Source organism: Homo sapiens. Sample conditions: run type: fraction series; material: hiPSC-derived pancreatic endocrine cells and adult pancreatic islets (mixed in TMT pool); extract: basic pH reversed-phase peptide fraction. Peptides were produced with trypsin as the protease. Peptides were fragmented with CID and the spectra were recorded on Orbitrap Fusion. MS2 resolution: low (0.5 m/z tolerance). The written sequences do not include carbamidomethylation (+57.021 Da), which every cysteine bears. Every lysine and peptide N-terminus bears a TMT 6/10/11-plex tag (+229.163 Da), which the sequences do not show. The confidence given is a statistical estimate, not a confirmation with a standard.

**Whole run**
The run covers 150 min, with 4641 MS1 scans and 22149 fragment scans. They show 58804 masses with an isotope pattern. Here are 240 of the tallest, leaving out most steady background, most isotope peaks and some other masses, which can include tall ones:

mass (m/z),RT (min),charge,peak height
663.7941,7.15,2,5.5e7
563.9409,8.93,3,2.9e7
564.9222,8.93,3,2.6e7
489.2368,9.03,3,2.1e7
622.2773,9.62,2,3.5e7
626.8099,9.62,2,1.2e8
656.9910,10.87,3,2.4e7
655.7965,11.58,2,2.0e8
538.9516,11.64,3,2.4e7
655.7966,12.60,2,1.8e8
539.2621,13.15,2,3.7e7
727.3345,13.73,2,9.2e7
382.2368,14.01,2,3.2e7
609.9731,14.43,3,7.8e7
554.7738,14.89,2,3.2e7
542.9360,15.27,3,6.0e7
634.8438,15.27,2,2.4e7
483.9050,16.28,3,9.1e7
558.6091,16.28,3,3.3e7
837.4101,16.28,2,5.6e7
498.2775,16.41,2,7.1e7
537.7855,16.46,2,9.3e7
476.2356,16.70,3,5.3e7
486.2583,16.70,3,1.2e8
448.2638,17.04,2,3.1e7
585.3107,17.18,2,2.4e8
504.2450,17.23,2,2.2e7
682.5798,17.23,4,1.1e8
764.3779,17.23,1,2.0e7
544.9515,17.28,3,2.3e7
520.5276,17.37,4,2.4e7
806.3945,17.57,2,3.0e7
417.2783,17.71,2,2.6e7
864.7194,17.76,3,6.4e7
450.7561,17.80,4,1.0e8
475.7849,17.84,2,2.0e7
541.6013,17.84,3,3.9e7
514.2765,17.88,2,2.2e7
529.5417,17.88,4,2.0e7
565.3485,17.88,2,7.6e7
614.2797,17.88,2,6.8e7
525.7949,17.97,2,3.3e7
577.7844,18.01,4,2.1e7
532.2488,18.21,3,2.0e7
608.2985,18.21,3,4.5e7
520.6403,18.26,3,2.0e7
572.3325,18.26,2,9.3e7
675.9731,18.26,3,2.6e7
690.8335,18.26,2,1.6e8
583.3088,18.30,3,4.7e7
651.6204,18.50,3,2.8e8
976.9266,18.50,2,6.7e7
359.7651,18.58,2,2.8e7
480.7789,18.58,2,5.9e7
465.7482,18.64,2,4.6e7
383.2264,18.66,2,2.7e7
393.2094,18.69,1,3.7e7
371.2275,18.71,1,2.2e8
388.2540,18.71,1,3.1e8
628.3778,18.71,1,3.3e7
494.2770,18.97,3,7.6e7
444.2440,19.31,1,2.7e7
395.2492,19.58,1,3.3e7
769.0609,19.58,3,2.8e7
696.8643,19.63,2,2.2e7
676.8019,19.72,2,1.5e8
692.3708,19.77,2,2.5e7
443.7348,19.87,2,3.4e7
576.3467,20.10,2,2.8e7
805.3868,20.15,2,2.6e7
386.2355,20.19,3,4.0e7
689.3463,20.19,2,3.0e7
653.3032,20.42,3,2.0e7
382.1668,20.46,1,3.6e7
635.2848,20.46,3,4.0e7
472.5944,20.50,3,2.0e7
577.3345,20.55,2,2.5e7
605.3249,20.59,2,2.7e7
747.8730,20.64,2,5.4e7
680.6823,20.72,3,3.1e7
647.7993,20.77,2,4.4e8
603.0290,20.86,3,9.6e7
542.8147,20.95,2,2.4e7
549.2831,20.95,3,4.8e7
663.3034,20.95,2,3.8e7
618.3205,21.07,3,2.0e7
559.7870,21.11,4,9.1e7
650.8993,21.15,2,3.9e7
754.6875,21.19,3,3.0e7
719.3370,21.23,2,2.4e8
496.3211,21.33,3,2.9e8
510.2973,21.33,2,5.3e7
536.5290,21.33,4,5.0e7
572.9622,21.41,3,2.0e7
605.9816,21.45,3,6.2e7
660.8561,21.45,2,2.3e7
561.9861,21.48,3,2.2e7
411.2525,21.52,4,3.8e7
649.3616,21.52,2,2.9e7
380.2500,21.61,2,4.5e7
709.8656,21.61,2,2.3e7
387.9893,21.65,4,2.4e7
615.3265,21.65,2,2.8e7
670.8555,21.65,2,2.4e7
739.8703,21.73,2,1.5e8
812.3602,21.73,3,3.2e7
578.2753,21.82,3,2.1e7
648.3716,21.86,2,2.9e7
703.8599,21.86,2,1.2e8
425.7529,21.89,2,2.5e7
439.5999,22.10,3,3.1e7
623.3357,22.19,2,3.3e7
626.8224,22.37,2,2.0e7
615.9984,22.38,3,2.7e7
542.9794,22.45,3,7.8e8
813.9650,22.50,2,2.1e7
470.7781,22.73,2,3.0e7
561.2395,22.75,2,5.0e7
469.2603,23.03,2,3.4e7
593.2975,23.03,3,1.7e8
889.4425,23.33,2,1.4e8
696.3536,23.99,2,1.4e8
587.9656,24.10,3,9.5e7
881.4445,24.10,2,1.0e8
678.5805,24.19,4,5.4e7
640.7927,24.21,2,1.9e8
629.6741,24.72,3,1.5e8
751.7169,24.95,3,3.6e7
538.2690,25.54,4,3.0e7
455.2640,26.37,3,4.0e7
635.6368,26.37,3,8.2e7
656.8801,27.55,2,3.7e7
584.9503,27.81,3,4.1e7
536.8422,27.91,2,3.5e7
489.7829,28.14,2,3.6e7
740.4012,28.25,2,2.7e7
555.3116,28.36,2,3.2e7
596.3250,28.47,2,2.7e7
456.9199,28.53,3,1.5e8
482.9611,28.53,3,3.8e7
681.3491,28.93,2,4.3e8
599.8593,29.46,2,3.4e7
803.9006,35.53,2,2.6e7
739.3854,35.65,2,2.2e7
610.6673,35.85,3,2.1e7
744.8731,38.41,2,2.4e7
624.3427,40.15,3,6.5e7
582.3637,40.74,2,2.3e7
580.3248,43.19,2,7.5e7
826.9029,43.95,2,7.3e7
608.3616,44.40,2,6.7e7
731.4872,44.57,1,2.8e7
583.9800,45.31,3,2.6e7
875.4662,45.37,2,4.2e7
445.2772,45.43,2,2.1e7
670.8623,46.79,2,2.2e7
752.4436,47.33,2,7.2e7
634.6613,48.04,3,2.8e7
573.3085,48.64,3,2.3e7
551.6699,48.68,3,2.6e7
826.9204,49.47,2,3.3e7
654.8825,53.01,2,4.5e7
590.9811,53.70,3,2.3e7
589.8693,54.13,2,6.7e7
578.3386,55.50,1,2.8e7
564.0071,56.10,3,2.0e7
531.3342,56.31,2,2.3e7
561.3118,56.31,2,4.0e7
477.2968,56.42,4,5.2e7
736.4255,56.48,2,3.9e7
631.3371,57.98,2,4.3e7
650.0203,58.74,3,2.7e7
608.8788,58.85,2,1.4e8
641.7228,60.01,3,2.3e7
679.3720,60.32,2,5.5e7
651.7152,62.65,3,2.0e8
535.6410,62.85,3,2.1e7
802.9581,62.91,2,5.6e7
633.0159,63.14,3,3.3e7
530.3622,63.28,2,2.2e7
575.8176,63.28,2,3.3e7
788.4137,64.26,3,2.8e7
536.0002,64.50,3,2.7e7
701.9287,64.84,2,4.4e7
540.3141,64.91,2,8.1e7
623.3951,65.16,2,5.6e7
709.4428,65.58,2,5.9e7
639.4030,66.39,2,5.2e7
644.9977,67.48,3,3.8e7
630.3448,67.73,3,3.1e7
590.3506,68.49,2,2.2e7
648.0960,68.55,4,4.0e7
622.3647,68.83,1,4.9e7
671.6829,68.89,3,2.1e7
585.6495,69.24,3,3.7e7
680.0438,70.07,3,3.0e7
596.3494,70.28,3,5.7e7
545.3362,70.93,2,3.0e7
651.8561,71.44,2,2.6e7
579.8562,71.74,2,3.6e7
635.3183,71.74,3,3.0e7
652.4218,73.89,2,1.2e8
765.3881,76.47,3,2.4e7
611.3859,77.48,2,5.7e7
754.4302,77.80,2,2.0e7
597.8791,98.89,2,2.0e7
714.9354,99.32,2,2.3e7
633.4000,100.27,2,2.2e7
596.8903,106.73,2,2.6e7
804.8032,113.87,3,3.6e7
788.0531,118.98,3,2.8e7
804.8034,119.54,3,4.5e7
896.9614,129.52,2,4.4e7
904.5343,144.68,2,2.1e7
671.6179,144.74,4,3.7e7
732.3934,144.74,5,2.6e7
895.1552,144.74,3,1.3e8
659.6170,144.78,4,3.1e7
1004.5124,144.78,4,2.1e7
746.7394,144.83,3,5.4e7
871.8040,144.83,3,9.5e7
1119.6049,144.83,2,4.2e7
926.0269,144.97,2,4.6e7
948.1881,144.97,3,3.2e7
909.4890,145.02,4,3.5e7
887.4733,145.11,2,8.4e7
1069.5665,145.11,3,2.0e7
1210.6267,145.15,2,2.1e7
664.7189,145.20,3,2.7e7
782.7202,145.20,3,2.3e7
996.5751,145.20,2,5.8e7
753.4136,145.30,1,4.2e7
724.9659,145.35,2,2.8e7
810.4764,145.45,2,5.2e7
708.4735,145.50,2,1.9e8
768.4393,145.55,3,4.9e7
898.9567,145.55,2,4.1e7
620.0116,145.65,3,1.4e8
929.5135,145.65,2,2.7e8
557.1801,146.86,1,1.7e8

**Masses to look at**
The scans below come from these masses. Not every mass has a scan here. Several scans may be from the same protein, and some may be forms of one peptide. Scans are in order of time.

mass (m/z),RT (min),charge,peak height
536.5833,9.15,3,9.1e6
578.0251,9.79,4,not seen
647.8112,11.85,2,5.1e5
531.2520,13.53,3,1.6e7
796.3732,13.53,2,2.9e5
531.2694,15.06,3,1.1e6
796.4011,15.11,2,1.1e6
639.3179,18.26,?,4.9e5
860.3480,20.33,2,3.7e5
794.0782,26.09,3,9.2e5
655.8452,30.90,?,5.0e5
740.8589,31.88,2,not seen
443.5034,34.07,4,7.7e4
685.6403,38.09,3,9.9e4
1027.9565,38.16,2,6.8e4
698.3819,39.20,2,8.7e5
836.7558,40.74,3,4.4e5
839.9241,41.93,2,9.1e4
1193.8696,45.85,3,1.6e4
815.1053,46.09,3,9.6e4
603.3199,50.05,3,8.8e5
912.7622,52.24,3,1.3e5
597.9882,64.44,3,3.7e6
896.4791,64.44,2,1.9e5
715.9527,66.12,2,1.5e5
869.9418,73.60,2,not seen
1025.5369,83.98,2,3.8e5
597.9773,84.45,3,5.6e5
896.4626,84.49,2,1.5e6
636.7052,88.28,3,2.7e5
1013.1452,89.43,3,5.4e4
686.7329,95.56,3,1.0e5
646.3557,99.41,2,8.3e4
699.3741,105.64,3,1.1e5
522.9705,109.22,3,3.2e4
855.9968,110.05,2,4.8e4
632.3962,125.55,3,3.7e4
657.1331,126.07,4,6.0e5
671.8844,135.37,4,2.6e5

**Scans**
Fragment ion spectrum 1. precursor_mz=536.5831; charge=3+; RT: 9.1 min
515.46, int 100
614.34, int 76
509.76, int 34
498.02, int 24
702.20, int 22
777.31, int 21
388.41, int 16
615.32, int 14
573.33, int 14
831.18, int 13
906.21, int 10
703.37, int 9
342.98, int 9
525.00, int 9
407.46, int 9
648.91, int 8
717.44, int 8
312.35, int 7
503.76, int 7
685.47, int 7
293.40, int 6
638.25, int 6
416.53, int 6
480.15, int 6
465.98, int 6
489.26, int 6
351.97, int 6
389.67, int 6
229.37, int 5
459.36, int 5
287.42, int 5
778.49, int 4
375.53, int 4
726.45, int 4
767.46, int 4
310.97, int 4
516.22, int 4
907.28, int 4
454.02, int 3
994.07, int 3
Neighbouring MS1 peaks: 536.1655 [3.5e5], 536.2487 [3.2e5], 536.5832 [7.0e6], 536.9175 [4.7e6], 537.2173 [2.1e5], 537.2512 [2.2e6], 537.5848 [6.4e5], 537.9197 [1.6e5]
Peaks accounted for:
ion	m/z
y3	459.36
y4	573.33
y5	702.20
y6	831.18
y7++	498.02
b2	388.41
b4	614.34
b5	777.31
b6	906.21
b9++	648.91
b10++	717.44
y5-H2O++ or y5-NH3++	342.98
b4 M+1	615.32
y5 M+1	703.37
b5 M+1	778.49
b6 M+1	907.28
Ranking:
#1 ASPEYEENM[Oxidation]HR	almost certain

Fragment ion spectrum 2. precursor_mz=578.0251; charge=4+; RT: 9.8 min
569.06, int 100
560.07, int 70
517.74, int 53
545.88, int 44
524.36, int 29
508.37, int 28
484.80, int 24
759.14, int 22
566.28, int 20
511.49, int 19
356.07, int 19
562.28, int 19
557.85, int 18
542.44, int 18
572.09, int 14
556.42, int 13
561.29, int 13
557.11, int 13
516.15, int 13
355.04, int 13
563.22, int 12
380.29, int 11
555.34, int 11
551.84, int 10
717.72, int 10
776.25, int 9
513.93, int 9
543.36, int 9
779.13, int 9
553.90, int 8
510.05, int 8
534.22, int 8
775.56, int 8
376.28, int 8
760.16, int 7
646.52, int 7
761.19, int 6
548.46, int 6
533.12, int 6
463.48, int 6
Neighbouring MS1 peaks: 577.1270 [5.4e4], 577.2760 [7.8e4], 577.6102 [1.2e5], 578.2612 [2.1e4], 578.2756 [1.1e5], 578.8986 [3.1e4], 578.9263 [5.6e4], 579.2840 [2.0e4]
Peaks accounted for:
ion	m/z
y6	759.14
b3	572.09
b11++	775.56
b11+++	517.74
y6 M+1	760.16
Ranking:
#1 QVDSEHM[Oxidation]HQNVPTEEQR	highly likely

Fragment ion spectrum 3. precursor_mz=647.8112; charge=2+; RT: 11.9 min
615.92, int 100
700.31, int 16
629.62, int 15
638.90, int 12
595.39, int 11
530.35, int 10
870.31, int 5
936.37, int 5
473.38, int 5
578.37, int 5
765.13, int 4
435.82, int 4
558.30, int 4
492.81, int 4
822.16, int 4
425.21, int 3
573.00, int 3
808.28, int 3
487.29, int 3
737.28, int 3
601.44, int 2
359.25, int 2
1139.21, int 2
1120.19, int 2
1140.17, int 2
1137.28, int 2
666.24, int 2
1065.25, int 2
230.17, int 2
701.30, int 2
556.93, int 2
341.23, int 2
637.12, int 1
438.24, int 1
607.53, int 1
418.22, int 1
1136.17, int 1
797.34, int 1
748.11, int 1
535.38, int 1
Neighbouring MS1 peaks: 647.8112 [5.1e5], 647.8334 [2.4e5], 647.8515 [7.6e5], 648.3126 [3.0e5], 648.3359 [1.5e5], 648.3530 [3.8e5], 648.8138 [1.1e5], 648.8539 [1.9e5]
Peaks accounted for:
ion	m/z
y3	418.22
b3	601.44
y4-NH3	530.35
prec-H2O++	638.90
Ranking:
#1 IEEM[Oxidation]ENER	more likely than not

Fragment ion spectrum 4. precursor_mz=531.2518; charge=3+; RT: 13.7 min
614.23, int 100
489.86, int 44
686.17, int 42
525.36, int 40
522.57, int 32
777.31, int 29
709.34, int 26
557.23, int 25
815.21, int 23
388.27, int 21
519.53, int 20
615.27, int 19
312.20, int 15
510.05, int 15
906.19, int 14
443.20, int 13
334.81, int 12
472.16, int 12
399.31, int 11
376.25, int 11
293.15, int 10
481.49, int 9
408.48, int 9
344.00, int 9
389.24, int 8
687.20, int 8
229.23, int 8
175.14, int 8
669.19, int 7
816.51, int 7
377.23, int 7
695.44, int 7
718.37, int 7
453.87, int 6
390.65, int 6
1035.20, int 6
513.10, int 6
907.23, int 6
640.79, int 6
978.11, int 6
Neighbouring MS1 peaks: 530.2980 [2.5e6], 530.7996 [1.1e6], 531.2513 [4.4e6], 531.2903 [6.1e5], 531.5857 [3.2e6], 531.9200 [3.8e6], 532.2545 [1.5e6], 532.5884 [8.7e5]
Compared with scan 1, the neutral mass is about 15.99 Da lighter. The peaks in common include scan 1's b2, b4, b5 and b6. Shifted by that mass, divided by the ion's charge: that scan's b9++ to 640.79, b10++ to 709.34, y3 to 443.20, y4 to 557.23, y5 to 686.17.
Peaks accounted for:
ion	m/z
y1	175.14
y2	312.20
y3	443.20
y4	557.23
y5	686.17
y5++	344.00
y6	815.21
y6++	408.48
y7	978.11
y7++	489.86
b2	388.27
b4	614.23
b5	777.31
b6	906.19
b6++	453.87
b7	1035.20
b9++	640.79
b10++	709.34
y5-NH3	669.19
y5-H2O++	334.81
y6-H2O++	399.31
prec-H2O+++	525.36
b4 M+1	615.27
y5 M+1	687.20
b6 M+1	907.23
Ranking:
#1 ASPEYEENMHR	almost certain

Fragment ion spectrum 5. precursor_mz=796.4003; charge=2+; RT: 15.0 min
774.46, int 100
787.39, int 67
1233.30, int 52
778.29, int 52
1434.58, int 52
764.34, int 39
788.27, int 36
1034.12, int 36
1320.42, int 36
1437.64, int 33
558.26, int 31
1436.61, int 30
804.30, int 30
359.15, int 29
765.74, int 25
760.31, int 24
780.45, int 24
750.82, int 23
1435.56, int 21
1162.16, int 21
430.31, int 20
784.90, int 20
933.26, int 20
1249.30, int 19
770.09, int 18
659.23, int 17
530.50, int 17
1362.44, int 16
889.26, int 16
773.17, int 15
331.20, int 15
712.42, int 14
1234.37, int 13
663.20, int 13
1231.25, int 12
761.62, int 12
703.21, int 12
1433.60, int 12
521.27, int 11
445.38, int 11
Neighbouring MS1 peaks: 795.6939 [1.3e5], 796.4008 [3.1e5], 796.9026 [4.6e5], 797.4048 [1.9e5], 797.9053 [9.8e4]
Peaks accounted for:
ion	m/z
y6	703.21
y7	804.30
y8	933.26
y9	1034.12
y10	1162.16
y11	1233.30
b1	359.15
b2	430.31
b3	558.26
b4	659.23
b6	889.26
b9	1249.30
b10	1320.42
b5-H2O	770.09
a1	331.20
a5	760.31
prec-H2O++	787.39
y11 M+1	1234.37
Ranking:
#1 EAQTETCTVAPR	almost certain

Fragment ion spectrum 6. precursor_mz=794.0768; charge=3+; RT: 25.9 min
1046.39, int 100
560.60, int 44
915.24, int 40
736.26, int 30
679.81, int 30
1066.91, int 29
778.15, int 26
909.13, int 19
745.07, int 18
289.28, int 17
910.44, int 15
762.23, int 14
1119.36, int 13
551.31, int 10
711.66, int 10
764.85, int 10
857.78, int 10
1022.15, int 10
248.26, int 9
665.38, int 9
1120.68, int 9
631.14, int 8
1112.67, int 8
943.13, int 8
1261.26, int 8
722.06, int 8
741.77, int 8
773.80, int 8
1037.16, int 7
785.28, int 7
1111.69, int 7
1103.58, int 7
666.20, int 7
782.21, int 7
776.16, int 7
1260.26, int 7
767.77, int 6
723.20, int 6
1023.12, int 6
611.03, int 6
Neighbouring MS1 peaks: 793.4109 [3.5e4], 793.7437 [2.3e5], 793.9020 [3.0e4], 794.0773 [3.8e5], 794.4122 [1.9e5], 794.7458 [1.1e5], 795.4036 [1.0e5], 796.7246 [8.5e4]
Peaks accounted for: none made
Ranking: no confident match

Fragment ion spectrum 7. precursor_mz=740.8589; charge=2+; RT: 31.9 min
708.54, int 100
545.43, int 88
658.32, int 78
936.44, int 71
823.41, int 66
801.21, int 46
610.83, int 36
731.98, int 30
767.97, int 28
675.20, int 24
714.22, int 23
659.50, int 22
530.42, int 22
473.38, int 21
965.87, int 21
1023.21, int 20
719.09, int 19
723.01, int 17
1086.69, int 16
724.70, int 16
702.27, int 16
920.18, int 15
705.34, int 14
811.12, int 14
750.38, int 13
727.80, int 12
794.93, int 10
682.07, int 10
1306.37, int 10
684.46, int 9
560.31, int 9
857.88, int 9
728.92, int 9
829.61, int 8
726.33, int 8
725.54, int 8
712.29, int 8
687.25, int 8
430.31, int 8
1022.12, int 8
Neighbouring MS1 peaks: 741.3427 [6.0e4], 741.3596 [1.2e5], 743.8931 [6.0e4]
Peaks accounted for:
ion	m/z
y6	658.32
y8	936.44
b4	708.54
b5	823.41
y5 or b3	545.43
prec-H2O++	731.98
y6 M+1	659.50
Ranking:
#1 AEN[Deamidated]YDIPSADR	more likely than not

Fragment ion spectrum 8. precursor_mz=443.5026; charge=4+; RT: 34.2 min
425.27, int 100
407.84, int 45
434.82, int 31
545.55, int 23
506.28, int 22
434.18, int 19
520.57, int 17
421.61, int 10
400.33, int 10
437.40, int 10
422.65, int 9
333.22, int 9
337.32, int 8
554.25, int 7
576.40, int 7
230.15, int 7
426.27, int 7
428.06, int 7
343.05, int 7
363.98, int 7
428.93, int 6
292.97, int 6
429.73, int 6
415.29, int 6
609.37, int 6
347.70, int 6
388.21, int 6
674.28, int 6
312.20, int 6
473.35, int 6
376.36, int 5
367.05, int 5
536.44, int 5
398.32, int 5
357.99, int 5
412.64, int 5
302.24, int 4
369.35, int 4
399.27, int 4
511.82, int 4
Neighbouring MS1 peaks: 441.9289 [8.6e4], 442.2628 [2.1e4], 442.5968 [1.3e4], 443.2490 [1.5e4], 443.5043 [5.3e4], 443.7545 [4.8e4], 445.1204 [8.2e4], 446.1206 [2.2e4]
Peaks accounted for:
ion	m/z
y2	312.20
y3	425.27
y4	554.25
y6++	520.57
b2	506.28
b5++	545.55
b6++	609.37
y3 M+1	426.27
Ranking:
#1 EFPEKQELHR	almost certain

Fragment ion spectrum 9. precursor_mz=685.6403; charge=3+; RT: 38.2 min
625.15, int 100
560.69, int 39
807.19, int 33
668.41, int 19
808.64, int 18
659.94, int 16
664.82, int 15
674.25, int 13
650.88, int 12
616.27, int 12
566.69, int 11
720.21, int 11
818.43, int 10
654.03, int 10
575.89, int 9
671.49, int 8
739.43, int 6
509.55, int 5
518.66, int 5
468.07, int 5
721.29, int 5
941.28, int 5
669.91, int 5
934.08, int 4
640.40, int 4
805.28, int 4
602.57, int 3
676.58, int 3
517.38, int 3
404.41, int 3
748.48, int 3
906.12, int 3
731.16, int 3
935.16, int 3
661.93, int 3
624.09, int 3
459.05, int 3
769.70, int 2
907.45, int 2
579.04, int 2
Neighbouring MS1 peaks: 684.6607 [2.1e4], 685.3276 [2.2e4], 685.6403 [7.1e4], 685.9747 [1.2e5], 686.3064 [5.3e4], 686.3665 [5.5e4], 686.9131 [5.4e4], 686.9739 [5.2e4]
Peaks accounted for:
ion	m/z
y5	720.21
y6	807.19
b5	805.28
b9++	625.15
b10++	668.41
y5 M+1	721.29
Ranking:
#1 CWGTAETNVSCPQCR	almost certain

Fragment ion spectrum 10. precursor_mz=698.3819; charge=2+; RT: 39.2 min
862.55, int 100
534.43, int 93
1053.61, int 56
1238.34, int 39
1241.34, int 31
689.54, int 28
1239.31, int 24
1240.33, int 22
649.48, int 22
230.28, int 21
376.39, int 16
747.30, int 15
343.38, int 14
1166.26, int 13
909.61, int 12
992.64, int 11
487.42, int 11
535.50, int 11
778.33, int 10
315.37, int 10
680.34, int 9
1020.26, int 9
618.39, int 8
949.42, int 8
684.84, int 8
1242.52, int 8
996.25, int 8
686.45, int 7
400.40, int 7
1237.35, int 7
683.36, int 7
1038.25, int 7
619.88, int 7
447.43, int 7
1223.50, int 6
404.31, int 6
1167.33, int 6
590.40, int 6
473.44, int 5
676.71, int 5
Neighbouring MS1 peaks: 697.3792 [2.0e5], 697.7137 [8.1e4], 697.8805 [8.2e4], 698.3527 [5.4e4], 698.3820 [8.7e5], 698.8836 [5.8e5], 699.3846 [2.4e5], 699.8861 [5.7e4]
Peaks accounted for:
ion	m/z
y1	376.39
y2	447.43
y3	534.43
y4	649.48
y6	909.61
y8	1053.61
b1	343.38
b2	400.40
b3	487.42
b4	618.39
b6	862.55
b7	949.42
a1	315.37
a4	590.40
prec-H2O++	689.54
y3 M+1	535.50
Ranking:
#1 IGSMEDSAK	almost certain

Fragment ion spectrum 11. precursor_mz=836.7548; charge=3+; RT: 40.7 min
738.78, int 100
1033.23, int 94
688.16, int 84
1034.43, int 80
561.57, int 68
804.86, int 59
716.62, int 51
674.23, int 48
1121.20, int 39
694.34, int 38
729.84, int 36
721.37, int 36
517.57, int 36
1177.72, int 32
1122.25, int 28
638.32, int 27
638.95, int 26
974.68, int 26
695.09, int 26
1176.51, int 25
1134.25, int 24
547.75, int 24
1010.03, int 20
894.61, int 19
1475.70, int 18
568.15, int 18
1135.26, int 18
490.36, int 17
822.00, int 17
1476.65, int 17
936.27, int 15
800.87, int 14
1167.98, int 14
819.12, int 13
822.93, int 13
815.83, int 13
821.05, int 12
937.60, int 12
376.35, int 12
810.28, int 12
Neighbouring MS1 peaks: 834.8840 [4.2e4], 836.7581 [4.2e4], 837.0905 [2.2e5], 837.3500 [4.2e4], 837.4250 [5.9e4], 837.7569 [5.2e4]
Peaks accounted for:
ion	m/z
y1	376.35
y2	490.36
y4	721.37
y6	936.27
y7	1033.23
y7++	517.57
y8++	568.15
y11++	694.34
b9++	638.32
b10++	688.16
b11	1475.70
b11++	738.78
b14++	894.61
b16++	1010.03
y3 or b7++	561.57
b15++ or b6	974.68
b11 M+1	1476.65
Ranking:
#1 ERQNCGFPGVTPSQCANK	almost certain

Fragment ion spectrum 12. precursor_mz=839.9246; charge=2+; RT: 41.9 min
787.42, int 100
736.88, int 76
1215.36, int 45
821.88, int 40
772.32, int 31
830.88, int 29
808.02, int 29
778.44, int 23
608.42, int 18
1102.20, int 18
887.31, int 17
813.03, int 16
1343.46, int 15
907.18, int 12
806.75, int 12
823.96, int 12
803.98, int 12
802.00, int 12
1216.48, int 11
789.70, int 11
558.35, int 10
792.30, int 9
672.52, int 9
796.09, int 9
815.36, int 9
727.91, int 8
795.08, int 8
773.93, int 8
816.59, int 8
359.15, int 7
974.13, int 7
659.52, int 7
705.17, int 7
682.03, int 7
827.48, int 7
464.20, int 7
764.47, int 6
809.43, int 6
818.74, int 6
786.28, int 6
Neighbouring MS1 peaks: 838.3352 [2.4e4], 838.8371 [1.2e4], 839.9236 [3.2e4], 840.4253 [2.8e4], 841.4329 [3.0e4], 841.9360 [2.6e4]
Peaks accounted for:
ion	m/z
y4	464.20
y6	705.17
y7	792.30
y8	907.18
b1	359.15
b3	558.35
b5	772.32
b6	887.31
b7	974.13
b8	1102.20
b9	1215.36
b10	1343.46
prec-H2O++	830.88
b9 M+1	1216.48
Ranking:
#1 EAQTLDSQIQETS	almost certain

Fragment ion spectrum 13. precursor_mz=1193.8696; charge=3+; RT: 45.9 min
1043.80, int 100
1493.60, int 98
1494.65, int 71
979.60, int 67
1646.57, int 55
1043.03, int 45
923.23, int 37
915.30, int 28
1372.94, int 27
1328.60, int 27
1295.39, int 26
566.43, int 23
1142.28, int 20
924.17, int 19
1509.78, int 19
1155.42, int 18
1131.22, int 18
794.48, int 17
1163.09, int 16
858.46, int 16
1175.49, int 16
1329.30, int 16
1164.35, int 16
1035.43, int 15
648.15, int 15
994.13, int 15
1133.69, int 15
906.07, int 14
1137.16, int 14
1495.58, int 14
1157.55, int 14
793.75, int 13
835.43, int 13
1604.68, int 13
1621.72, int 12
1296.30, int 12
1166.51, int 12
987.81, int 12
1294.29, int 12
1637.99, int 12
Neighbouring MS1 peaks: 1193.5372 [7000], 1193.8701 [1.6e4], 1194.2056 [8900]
Peaks accounted for:
ion	m/z
y7	835.43
y8	906.07
y10	1137.16
y12	1295.39
y14	1493.60
y15	1621.72
y23++	1328.60
b7	923.23
b9	1131.22
b9++	566.43
b10	1294.29
b12++	793.75
b15++	979.60
b16++	1043.80
b18++	1142.28
b23++	1372.94
y18-H2O++	987.81
y12++ or b10++	648.15
b14++ or b23+++	915.30
b7 M+1	924.17
y12 M+1	1296.30
y14 M+1	1494.65
Ranking:
#1 AAEAHVDAHYYEQNEQPTGTCAACITGDNR via the M+1 peak	more likely than not
#2 AAEAHVDAHYYEQ[Deamidated]NEQPTGTCAACITGDNR	less likely
#3 AAEAHVDAHYYEQN[Deamidated]EQPTGTCAACITGDNR	less likely
Either deamidation, or the instrument picked a heavier isotope.

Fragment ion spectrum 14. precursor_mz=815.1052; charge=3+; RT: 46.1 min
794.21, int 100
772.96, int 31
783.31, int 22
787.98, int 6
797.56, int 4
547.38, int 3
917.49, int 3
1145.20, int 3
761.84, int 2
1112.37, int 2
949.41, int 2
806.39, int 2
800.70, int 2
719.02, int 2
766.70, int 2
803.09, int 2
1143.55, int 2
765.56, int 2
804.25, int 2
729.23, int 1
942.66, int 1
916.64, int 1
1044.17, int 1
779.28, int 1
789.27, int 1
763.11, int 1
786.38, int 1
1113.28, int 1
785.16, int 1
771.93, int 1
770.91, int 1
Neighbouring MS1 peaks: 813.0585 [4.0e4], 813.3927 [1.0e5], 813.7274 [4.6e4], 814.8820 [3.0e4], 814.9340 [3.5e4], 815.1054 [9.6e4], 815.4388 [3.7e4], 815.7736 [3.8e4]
Peaks accounted for:
ion	m/z
b3	547.38
y10-NH3++	783.31
Ranking:
#1 TTDM[Oxidation]APSKETEM[Oxidation]ALAK	highly likely

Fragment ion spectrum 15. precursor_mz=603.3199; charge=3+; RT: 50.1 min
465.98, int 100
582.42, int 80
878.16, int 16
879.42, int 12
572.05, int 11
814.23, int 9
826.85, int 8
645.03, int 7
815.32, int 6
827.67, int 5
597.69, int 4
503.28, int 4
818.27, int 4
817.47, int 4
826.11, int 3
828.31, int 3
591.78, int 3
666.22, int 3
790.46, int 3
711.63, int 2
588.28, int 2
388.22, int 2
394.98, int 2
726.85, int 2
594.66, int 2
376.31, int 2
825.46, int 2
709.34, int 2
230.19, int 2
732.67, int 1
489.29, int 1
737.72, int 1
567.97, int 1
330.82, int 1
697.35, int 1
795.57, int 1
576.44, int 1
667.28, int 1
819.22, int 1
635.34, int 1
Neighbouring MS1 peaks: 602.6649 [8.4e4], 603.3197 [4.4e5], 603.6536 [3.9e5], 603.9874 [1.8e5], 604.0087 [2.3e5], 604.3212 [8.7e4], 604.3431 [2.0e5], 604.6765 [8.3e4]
Peaks accounted for:
ion	m/z
y5	666.22
y7	878.16
b4++	465.98
b6++	572.05
b10++	817.47
y5 M+1	667.28
Ranking:
#1 DKLDPDM[Oxidation]ALCR	almost certain

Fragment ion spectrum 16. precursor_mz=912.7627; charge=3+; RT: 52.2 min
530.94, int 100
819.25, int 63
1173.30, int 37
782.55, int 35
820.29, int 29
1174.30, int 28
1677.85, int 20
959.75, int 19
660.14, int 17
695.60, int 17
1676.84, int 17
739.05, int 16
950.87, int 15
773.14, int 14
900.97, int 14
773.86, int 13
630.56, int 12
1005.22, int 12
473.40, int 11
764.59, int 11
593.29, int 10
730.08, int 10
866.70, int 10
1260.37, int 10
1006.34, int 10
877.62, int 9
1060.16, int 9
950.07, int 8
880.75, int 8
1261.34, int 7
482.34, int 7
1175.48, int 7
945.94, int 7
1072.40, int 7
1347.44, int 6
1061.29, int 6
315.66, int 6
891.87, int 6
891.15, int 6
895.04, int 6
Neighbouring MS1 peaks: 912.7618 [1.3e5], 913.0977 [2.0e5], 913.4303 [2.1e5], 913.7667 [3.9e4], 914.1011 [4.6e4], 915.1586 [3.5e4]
Peaks accounted for:
ion	m/z
y5	593.29
y7	819.25
y9	1005.22
y11	1173.30
y12	1260.37
y12++	630.56
y13	1347.44
y17	1676.84
b3++	315.66
b5++	473.40
b6	1060.16
b6++	530.94
b9++	660.14
b10++	695.60
b11++	739.05
b12++	782.55
b14++	866.70
b16++	959.75
b18++	1072.40
b12-H2O++	773.14
b15-H2O++	900.97
b11-H2O++ or b11-NH3++	730.08
b16-NH3++ or b16-H2O++	950.87
y7 M+1	820.29
y9 M+1	1006.34
b6 M+1	1061.29
y11 M+1	1174.30
y12 M+1	1261.34
y17 M+1	1677.85
Ranking:
#1 ERDWEN[Deamidated]GSNASSPASVPEYTGPR	highly likely

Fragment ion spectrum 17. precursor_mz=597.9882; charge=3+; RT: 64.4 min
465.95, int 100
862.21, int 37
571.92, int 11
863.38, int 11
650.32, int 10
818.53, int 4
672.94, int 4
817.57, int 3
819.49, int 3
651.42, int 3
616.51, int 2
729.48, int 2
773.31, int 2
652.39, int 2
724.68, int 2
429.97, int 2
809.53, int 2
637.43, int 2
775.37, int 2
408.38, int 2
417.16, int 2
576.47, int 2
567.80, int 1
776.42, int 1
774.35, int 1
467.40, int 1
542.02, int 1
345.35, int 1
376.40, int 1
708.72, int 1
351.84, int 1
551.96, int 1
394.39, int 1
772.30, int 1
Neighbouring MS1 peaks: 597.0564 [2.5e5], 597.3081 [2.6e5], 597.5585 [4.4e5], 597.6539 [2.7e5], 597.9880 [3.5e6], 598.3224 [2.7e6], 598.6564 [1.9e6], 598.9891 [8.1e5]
Against scan 15, this peptide measures about 16.00 Da lighter. Shared peaks include scan 15's b4++ and b6++. Shifted by that mass, divided by the ion's charge: scan 15's b10++ to 809.53, y5 to 650.32, y7 to 862.21.
Peaks accounted for:
ion	m/z
y5	650.32
y7	862.21
y10++	724.68
b4++	465.95
b6++	571.92
b8++	672.94
b9++	729.48
b10++	809.53
y5 M+1	651.42
y7 M+1	863.38
Ranking:
#1 DKLDPDMALCR	almost certain

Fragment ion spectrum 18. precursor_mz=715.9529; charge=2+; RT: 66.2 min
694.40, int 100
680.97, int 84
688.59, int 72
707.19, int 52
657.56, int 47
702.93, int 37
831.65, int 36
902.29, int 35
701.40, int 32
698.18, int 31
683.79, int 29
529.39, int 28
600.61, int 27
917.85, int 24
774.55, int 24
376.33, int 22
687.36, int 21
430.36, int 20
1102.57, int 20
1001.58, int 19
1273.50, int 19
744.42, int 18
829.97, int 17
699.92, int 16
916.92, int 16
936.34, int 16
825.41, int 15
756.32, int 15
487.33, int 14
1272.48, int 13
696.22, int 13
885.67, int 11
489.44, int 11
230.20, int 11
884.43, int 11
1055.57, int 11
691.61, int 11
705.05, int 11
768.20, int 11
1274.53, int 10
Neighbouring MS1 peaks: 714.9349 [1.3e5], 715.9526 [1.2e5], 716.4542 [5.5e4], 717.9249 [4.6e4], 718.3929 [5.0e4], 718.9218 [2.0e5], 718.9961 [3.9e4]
Peaks accounted for:
ion	m/z
y1	376.33
y2	489.44
y4	657.56
y5	744.42
y6	831.65
y7	902.29
y8	1001.58
b2	430.36
b3	529.39
b4	600.61
b5	687.36
b6	774.55
b9	1055.57
y7-NH3	885.67
prec-H2O++	707.19
Ranking:
#1 SLVASSPALK	almost certain

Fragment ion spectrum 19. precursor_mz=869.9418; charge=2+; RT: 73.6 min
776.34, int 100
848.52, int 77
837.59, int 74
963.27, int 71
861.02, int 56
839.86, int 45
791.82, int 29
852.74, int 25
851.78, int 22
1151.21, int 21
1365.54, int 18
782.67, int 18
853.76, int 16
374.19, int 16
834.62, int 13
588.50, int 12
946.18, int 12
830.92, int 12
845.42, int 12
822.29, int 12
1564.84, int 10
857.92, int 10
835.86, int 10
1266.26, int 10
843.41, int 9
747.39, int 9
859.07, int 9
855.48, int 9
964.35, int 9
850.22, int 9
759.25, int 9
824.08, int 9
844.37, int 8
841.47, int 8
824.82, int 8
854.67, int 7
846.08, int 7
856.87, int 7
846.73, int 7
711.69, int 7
Peaks accounted for:
ion	m/z
y4	374.19
y7	776.34
b3	588.50
b5	848.52
b6	963.27
b9	1365.54
b11++	747.39
b12	1564.84
y7-NH3	759.25
prec-H2O++	861.02
b6 M+1	964.35
Ranking:
#1 SRDIFDCLEGAAR	almost certain

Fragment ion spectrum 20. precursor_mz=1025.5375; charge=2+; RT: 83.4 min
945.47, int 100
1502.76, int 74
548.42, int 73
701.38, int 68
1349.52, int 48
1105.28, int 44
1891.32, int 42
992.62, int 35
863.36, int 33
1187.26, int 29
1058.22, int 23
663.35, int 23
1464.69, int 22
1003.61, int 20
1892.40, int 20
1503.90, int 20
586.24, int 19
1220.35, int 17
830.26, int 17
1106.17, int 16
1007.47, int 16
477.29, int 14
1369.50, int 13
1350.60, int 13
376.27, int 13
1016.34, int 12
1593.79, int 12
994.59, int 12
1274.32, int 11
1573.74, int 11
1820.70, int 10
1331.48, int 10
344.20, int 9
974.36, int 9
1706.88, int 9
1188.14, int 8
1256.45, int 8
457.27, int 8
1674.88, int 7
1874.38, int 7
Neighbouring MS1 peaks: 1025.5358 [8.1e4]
Peaks accounted for:
ion	m/z
y1	376.27
y2	477.29
y3	548.42
y4	663.35
y6	863.36
y7	992.62
y8	1105.28
y9	1220.35
y10	1349.52
y11	1464.69
y12	1593.79
y13	1706.88
b1	344.20
b2	457.27
b3	586.24
b4	701.38
b5	830.26
b6	945.47
b9	1274.32
b11	1502.76
b12	1573.74
b13	1674.88
y7-H2O	974.36
b9-H2O	1256.45
b10-H2O	1369.50
prec-H2O++	1016.34
y8 M+1	1106.17
y10 M+1	1350.60
b11 M+1	1503.90
Ranking:
#1 NLEDEDIESIDATK	almost certain

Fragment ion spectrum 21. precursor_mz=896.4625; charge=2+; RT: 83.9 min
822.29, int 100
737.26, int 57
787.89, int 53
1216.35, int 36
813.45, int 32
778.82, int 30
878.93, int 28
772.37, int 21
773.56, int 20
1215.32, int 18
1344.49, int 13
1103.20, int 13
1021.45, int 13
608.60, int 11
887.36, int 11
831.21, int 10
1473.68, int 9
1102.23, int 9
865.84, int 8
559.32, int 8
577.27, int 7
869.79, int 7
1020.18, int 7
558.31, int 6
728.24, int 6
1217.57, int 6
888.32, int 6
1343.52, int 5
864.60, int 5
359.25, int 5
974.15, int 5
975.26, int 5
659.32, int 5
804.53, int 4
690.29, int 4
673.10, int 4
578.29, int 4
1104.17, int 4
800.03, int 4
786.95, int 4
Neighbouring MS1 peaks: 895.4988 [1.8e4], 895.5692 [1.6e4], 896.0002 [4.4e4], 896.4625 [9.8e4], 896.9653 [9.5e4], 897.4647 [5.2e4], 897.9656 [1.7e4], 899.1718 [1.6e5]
Relative to scan 12, this peptide measures about 113.08 Da heavier. The peaks in common include scan 12's b1, b3, b5, b8, b9 and b10. Shifted by that mass: that scan's y4 to 577.27 (y5 here).
Peaks accounted for:
ion	m/z
y5	577.27
y6	690.29
b1	359.25
b3	558.31
b4	659.32
b5	772.37
b8	1102.23
b9	1215.32
b10	1343.52
y5-H2O	559.32
y6-NH3	673.10
y12-H2O	1344.49
Ranking:
#1 EAQTLDSQIQETSI	almost certain

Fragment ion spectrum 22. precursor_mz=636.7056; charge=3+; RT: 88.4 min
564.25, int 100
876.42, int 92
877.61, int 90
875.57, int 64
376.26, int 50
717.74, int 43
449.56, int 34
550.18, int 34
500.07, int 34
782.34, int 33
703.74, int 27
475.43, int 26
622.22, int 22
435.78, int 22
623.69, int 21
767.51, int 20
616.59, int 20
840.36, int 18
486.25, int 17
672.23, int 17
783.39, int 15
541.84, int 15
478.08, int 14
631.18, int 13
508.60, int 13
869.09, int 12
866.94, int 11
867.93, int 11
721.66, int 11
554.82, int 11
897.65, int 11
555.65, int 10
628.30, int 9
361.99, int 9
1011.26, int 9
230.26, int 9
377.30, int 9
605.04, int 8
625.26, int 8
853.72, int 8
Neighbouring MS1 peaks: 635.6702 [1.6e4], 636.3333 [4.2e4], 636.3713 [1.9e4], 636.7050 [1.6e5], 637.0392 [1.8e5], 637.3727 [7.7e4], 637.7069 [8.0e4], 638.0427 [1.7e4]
Peaks accounted for:
ion	m/z
y1	376.26
y2	475.43
y4	782.34
b3	897.65
b3++	449.56
b4++	500.07
b5++	564.25
b7++	717.74
b5-H2O++	554.82
y1 M+1	377.30
y4 M+1	783.39
Ranking:
#1 KYFTQFCVK	almost certain

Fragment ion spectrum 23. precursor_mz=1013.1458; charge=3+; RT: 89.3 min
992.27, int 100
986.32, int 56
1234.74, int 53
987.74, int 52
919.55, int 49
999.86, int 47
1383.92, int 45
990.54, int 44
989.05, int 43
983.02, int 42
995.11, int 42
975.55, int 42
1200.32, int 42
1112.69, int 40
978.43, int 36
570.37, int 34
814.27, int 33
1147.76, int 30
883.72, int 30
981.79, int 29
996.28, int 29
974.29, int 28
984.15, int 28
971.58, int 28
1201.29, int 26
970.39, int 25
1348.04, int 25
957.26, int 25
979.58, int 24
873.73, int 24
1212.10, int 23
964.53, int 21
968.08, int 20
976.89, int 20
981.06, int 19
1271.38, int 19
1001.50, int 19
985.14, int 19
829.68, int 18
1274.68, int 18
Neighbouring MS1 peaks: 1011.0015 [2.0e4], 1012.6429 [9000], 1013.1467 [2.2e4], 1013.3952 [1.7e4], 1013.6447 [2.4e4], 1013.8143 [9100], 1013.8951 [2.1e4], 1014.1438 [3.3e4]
Peaks accounted for:
ion	m/z
y3	570.37
y5	814.27
y6	974.29
y8	1200.32
y9	1271.38
b14++	883.72
b15++	919.55
b16++	968.08
b18++	1112.69
b20++	1234.74
y6-NH3	957.26
y8 M+1	1201.29
Ranking:
#1 GSCSEPVSFTTHSCAPECPFPPK	highly likely

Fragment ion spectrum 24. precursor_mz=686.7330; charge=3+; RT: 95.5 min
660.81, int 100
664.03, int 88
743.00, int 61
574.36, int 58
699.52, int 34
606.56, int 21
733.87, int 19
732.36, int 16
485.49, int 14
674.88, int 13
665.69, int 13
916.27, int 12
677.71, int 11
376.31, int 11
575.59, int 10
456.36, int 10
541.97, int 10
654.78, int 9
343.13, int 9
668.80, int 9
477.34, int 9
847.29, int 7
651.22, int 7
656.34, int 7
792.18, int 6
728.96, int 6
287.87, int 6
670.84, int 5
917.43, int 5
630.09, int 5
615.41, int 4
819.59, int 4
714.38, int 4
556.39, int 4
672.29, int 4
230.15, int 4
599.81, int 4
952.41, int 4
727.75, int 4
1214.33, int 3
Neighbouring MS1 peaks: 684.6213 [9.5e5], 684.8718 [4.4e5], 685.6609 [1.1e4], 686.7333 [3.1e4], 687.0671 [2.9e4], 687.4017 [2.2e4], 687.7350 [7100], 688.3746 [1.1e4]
Peaks accounted for:
ion	m/z
y1	376.31
y2	477.34
y3	574.36
y3++	287.87
y5	732.36
y6	847.29
b1	343.13
b6++	485.49
b7++	541.97
b8++	606.56
b9++	664.03
b10++	699.52
b11++	743.00
y3-H2O	556.39
y5-H2O	714.38
b6-NH3	952.41
b9-H2O++	654.78
b11-H2O++	733.87
Ranking:
#1 LREVIEIEDASPTK	almost certain

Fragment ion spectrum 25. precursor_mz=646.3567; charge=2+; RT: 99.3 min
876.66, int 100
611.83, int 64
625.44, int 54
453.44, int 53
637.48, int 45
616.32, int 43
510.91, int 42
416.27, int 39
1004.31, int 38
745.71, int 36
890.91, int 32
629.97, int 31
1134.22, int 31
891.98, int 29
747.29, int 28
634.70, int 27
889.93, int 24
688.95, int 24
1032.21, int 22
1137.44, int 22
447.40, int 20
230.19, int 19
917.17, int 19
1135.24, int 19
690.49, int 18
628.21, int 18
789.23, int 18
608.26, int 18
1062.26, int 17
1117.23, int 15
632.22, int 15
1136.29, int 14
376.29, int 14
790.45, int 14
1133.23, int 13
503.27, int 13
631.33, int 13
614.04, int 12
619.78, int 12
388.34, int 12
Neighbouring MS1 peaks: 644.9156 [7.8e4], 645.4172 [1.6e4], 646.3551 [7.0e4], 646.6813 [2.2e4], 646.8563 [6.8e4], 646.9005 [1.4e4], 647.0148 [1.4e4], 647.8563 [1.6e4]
Peaks accounted for:
ion	m/z
y6	789.23
y7	876.66
b2	503.27
b3	616.32
b4	747.29
b6	1004.31
a1	388.34
y3 or b1	416.27
prec-H2O++	637.48
Ranking:
#1 WSLMEQIR	almost certain

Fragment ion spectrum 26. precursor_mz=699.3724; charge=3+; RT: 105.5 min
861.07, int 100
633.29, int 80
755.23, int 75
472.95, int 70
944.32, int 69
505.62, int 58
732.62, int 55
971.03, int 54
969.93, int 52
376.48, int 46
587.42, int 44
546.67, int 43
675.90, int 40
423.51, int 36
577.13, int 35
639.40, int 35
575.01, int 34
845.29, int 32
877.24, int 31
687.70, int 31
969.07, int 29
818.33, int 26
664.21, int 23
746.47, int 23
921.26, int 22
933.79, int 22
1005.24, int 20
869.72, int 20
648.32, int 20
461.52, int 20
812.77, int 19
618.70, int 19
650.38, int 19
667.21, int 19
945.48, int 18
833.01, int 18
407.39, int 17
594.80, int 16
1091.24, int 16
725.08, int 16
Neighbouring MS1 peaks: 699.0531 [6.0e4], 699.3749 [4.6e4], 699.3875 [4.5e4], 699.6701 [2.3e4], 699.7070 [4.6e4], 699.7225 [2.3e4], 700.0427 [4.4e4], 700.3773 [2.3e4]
Peaks accounted for:
ion	m/z
y1	376.48
y3	633.29
y4	746.47
y7	1005.24
y8++	577.13
b6	845.29
b7	944.32
b7++	472.95
b8++	546.67
b9++	575.01
b10++	618.70
b11++	675.90
b12++	732.62
b14++	861.07
b7 M+1	945.48
Ranking:
#1 YD[Dehydrated]GQVAVFGSDLQEK	more likely than not

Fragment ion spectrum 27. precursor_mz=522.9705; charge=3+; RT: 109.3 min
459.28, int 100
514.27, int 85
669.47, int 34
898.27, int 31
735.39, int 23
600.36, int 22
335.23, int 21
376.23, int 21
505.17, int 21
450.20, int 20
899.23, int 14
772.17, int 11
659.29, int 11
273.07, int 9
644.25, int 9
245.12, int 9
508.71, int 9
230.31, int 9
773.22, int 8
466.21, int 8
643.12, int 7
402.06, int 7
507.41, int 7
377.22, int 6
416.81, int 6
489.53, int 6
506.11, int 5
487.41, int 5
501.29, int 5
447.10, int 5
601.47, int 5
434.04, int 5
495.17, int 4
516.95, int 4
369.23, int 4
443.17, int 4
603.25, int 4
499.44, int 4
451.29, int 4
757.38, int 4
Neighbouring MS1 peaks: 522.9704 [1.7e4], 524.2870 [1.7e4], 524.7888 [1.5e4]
Peaks accounted for:
ion	m/z
y1	376.23
y2++	245.12
y5	898.27
y5++	450.20
b3	669.47
b3++	335.23
b5++	466.21
y1 M+1	377.22
y5 M+1	899.23
Ranking:
#1 EFYVYFLK	highly likely

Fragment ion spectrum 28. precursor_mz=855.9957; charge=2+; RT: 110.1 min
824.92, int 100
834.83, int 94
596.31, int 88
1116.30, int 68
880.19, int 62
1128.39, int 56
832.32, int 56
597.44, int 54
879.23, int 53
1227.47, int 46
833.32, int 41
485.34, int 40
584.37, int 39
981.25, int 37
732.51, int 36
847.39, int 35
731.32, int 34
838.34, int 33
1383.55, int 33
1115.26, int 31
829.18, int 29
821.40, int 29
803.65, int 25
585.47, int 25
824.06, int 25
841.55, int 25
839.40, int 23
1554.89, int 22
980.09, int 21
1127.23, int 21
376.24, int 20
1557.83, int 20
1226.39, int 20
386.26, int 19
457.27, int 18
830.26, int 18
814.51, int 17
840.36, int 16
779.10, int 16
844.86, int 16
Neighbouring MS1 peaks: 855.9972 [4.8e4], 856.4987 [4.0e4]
Peaks accounted for:
ion	m/z
y1	376.24
y3	596.31
y6	879.23
y8	1127.23
y9	1226.39
b2	386.26
b3	485.34
b4	584.37
b5	731.32
b6	832.32
b9	1115.26
b6-H2O	814.51
a3	457.27
Ranking:
#1 VGVVFTPADYGK	almost certain

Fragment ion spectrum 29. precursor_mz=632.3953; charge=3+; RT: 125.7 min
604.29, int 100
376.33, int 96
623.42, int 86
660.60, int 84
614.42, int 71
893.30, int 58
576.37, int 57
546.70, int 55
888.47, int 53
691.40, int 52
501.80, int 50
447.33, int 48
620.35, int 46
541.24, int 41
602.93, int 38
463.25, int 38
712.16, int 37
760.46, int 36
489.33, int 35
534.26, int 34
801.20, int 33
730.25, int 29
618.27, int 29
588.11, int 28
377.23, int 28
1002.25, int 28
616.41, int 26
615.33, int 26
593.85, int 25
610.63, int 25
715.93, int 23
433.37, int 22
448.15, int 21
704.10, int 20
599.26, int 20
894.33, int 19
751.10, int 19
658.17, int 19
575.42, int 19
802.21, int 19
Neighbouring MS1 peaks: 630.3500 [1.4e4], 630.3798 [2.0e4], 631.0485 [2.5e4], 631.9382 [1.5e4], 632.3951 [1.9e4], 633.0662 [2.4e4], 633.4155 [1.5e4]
Peaks accounted for:
ion	m/z
y1	376.33
y2	489.33
y3	576.37
y4	691.40
y7++	501.80
y11++	712.16
b6++	447.33
b8++	546.70
b9++	602.93
b10++	660.60
b11++	704.10
b12++	760.46
b9-H2O++	593.85
y1 M+1	377.23
Ranking:
#1 RSPPILPTLDSLK	almost certain

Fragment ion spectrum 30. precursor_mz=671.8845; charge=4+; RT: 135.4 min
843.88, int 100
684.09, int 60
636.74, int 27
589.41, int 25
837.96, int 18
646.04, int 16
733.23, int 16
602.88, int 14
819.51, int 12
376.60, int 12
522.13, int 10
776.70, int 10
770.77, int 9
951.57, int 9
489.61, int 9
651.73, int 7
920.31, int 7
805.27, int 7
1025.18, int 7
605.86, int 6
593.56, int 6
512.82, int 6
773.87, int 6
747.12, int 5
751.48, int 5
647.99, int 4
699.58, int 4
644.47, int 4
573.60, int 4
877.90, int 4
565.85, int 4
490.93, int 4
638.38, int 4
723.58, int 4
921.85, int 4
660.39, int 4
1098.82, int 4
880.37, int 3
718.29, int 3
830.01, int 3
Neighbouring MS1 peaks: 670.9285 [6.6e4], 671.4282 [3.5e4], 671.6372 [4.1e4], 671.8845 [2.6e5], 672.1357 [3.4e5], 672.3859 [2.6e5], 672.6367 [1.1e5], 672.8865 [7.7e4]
Peaks accounted for:
ion	m/z
y2	489.61
y3	636.74
y4	751.48
y9++	805.27
y10+++	589.41
b9+++	522.13
b13++	1025.18
b13+++	684.09
b14++	1098.82
y4++ or y1	376.60
Ranking:
#1 EFVISDRKELEEDFIK	almost certain

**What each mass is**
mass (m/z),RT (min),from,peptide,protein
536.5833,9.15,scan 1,ASPEYEENM[Oxidation]HR,ERP27
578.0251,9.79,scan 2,QVDSEHM[Oxidation]HQNVPTEEQR,ATRX
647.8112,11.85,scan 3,IEEM[Oxidation]ENER (uncertain),"SMC5, if the peptide is right"
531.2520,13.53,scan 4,ASPEYEENMHR,ERP27
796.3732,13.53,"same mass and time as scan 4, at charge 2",ASPEYEENMHR,ERP27
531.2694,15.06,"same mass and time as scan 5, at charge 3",EAQTETCTVAPR,TFF1
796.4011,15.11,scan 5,EAQTETCTVAPR,TFF1
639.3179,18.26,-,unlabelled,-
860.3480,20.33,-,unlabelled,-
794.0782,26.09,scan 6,unlabelled,-
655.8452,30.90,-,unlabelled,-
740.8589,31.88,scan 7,AEN[Deamidated]YDIPSADR (uncertain),"UBA1, if the peptide is right"
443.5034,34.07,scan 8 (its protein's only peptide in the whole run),EFPEKQELHR,ZER1 (rests on one peptide)
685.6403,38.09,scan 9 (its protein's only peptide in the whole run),CWGTAETNVSCPQCR,TRIM27 (rests on one peptide)
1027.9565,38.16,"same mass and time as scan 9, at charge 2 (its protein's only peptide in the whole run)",CWGTAETNVSCPQCR,TRIM27 (rests on one peptide)
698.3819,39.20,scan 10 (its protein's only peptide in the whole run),IGSMEDSAK,CLDN18 (rests on one peptide)
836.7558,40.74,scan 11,ERQNCGFPGVTPSQCANK,TFF1
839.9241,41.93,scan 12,EAQTLDSQIQETS,MAP4
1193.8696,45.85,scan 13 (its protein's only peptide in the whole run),AAEAHVDAHYYEQNEQPTGTCAACITGDNR via the M+1 peak (uncertain),ADK (rests on one peptide)
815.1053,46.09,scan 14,TTDM[Oxidation]APSKETEM[Oxidation]ALAK,MAP4
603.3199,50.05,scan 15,DKLDPDM[Oxidation]ALCR,PLOD2
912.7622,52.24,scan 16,ERDWEN[Deamidated]GSNASSPASVPEYTGPR,CAMSAP3
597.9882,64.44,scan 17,DKLDPDMALCR,PLOD2
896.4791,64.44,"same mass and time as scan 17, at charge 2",DKLDPDMALCR,PLOD2
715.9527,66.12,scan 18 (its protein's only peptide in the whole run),SLVASSPALK,HEATR5A (rests on one peptide)
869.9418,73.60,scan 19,SRDIFDCLEGAAR,TSSC4
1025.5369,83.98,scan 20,NLEDEDIESIDATK,ERP27
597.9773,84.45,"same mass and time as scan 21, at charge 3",EAQTLDSQIQETSI,MAP4
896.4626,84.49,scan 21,EAQTLDSQIQETSI,MAP4
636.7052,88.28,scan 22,KYFTQFCVK,VPS53
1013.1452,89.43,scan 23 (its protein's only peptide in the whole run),GSCSEPVSFTTHSCAPECPFPPK,FNDC3B (rests on one peptide)
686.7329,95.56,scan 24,LREVIEIEDASPTK,ATRX
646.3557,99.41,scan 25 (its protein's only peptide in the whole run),WSLMEQIR,RELCH (rests on one peptide)
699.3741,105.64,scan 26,YD[Dehydrated]GQVAVFGSDLQEK (uncertain),"UBA1, if the peptide is right"
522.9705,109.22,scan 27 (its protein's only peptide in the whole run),EFYVYFLK,HAUS3 (rests on one peptide)
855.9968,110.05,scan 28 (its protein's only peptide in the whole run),VGVVFTPADYGK,TMEM131L (rests on one peptide)
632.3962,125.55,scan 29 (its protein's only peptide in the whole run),RSPPILPTLDSLK,MTPAP (rests on one peptide)
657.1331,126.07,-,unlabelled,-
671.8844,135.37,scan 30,EFVISDRKELEEDFIK,COTL1

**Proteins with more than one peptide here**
- Scans 1, 4 and 20: 2 peptides of Endoplasmic reticulum resident protein 27 (ERP27, Q96DN0). These scans cover residues 118-131 and 171-181 of its 273 residues.
- Scans 2 and 24: 2 peptides of Transcriptional regulator ATRX (ATRX, P46100). These scans cover residues 468-484 and 1517-1530 of its 2492 residues.
- Scans 5 and 11: 2 peptides of Trefoil factor 1 (TFF1, P04155). These scans cover residues 25-54 of its 84 residues.
- Scans 12, 14 and 21: 3 peptides of Microtubule-associated protein 4 (MAP4, P27816). These scans cover residues 247-262 and 1139-1152 of its 1152 residues.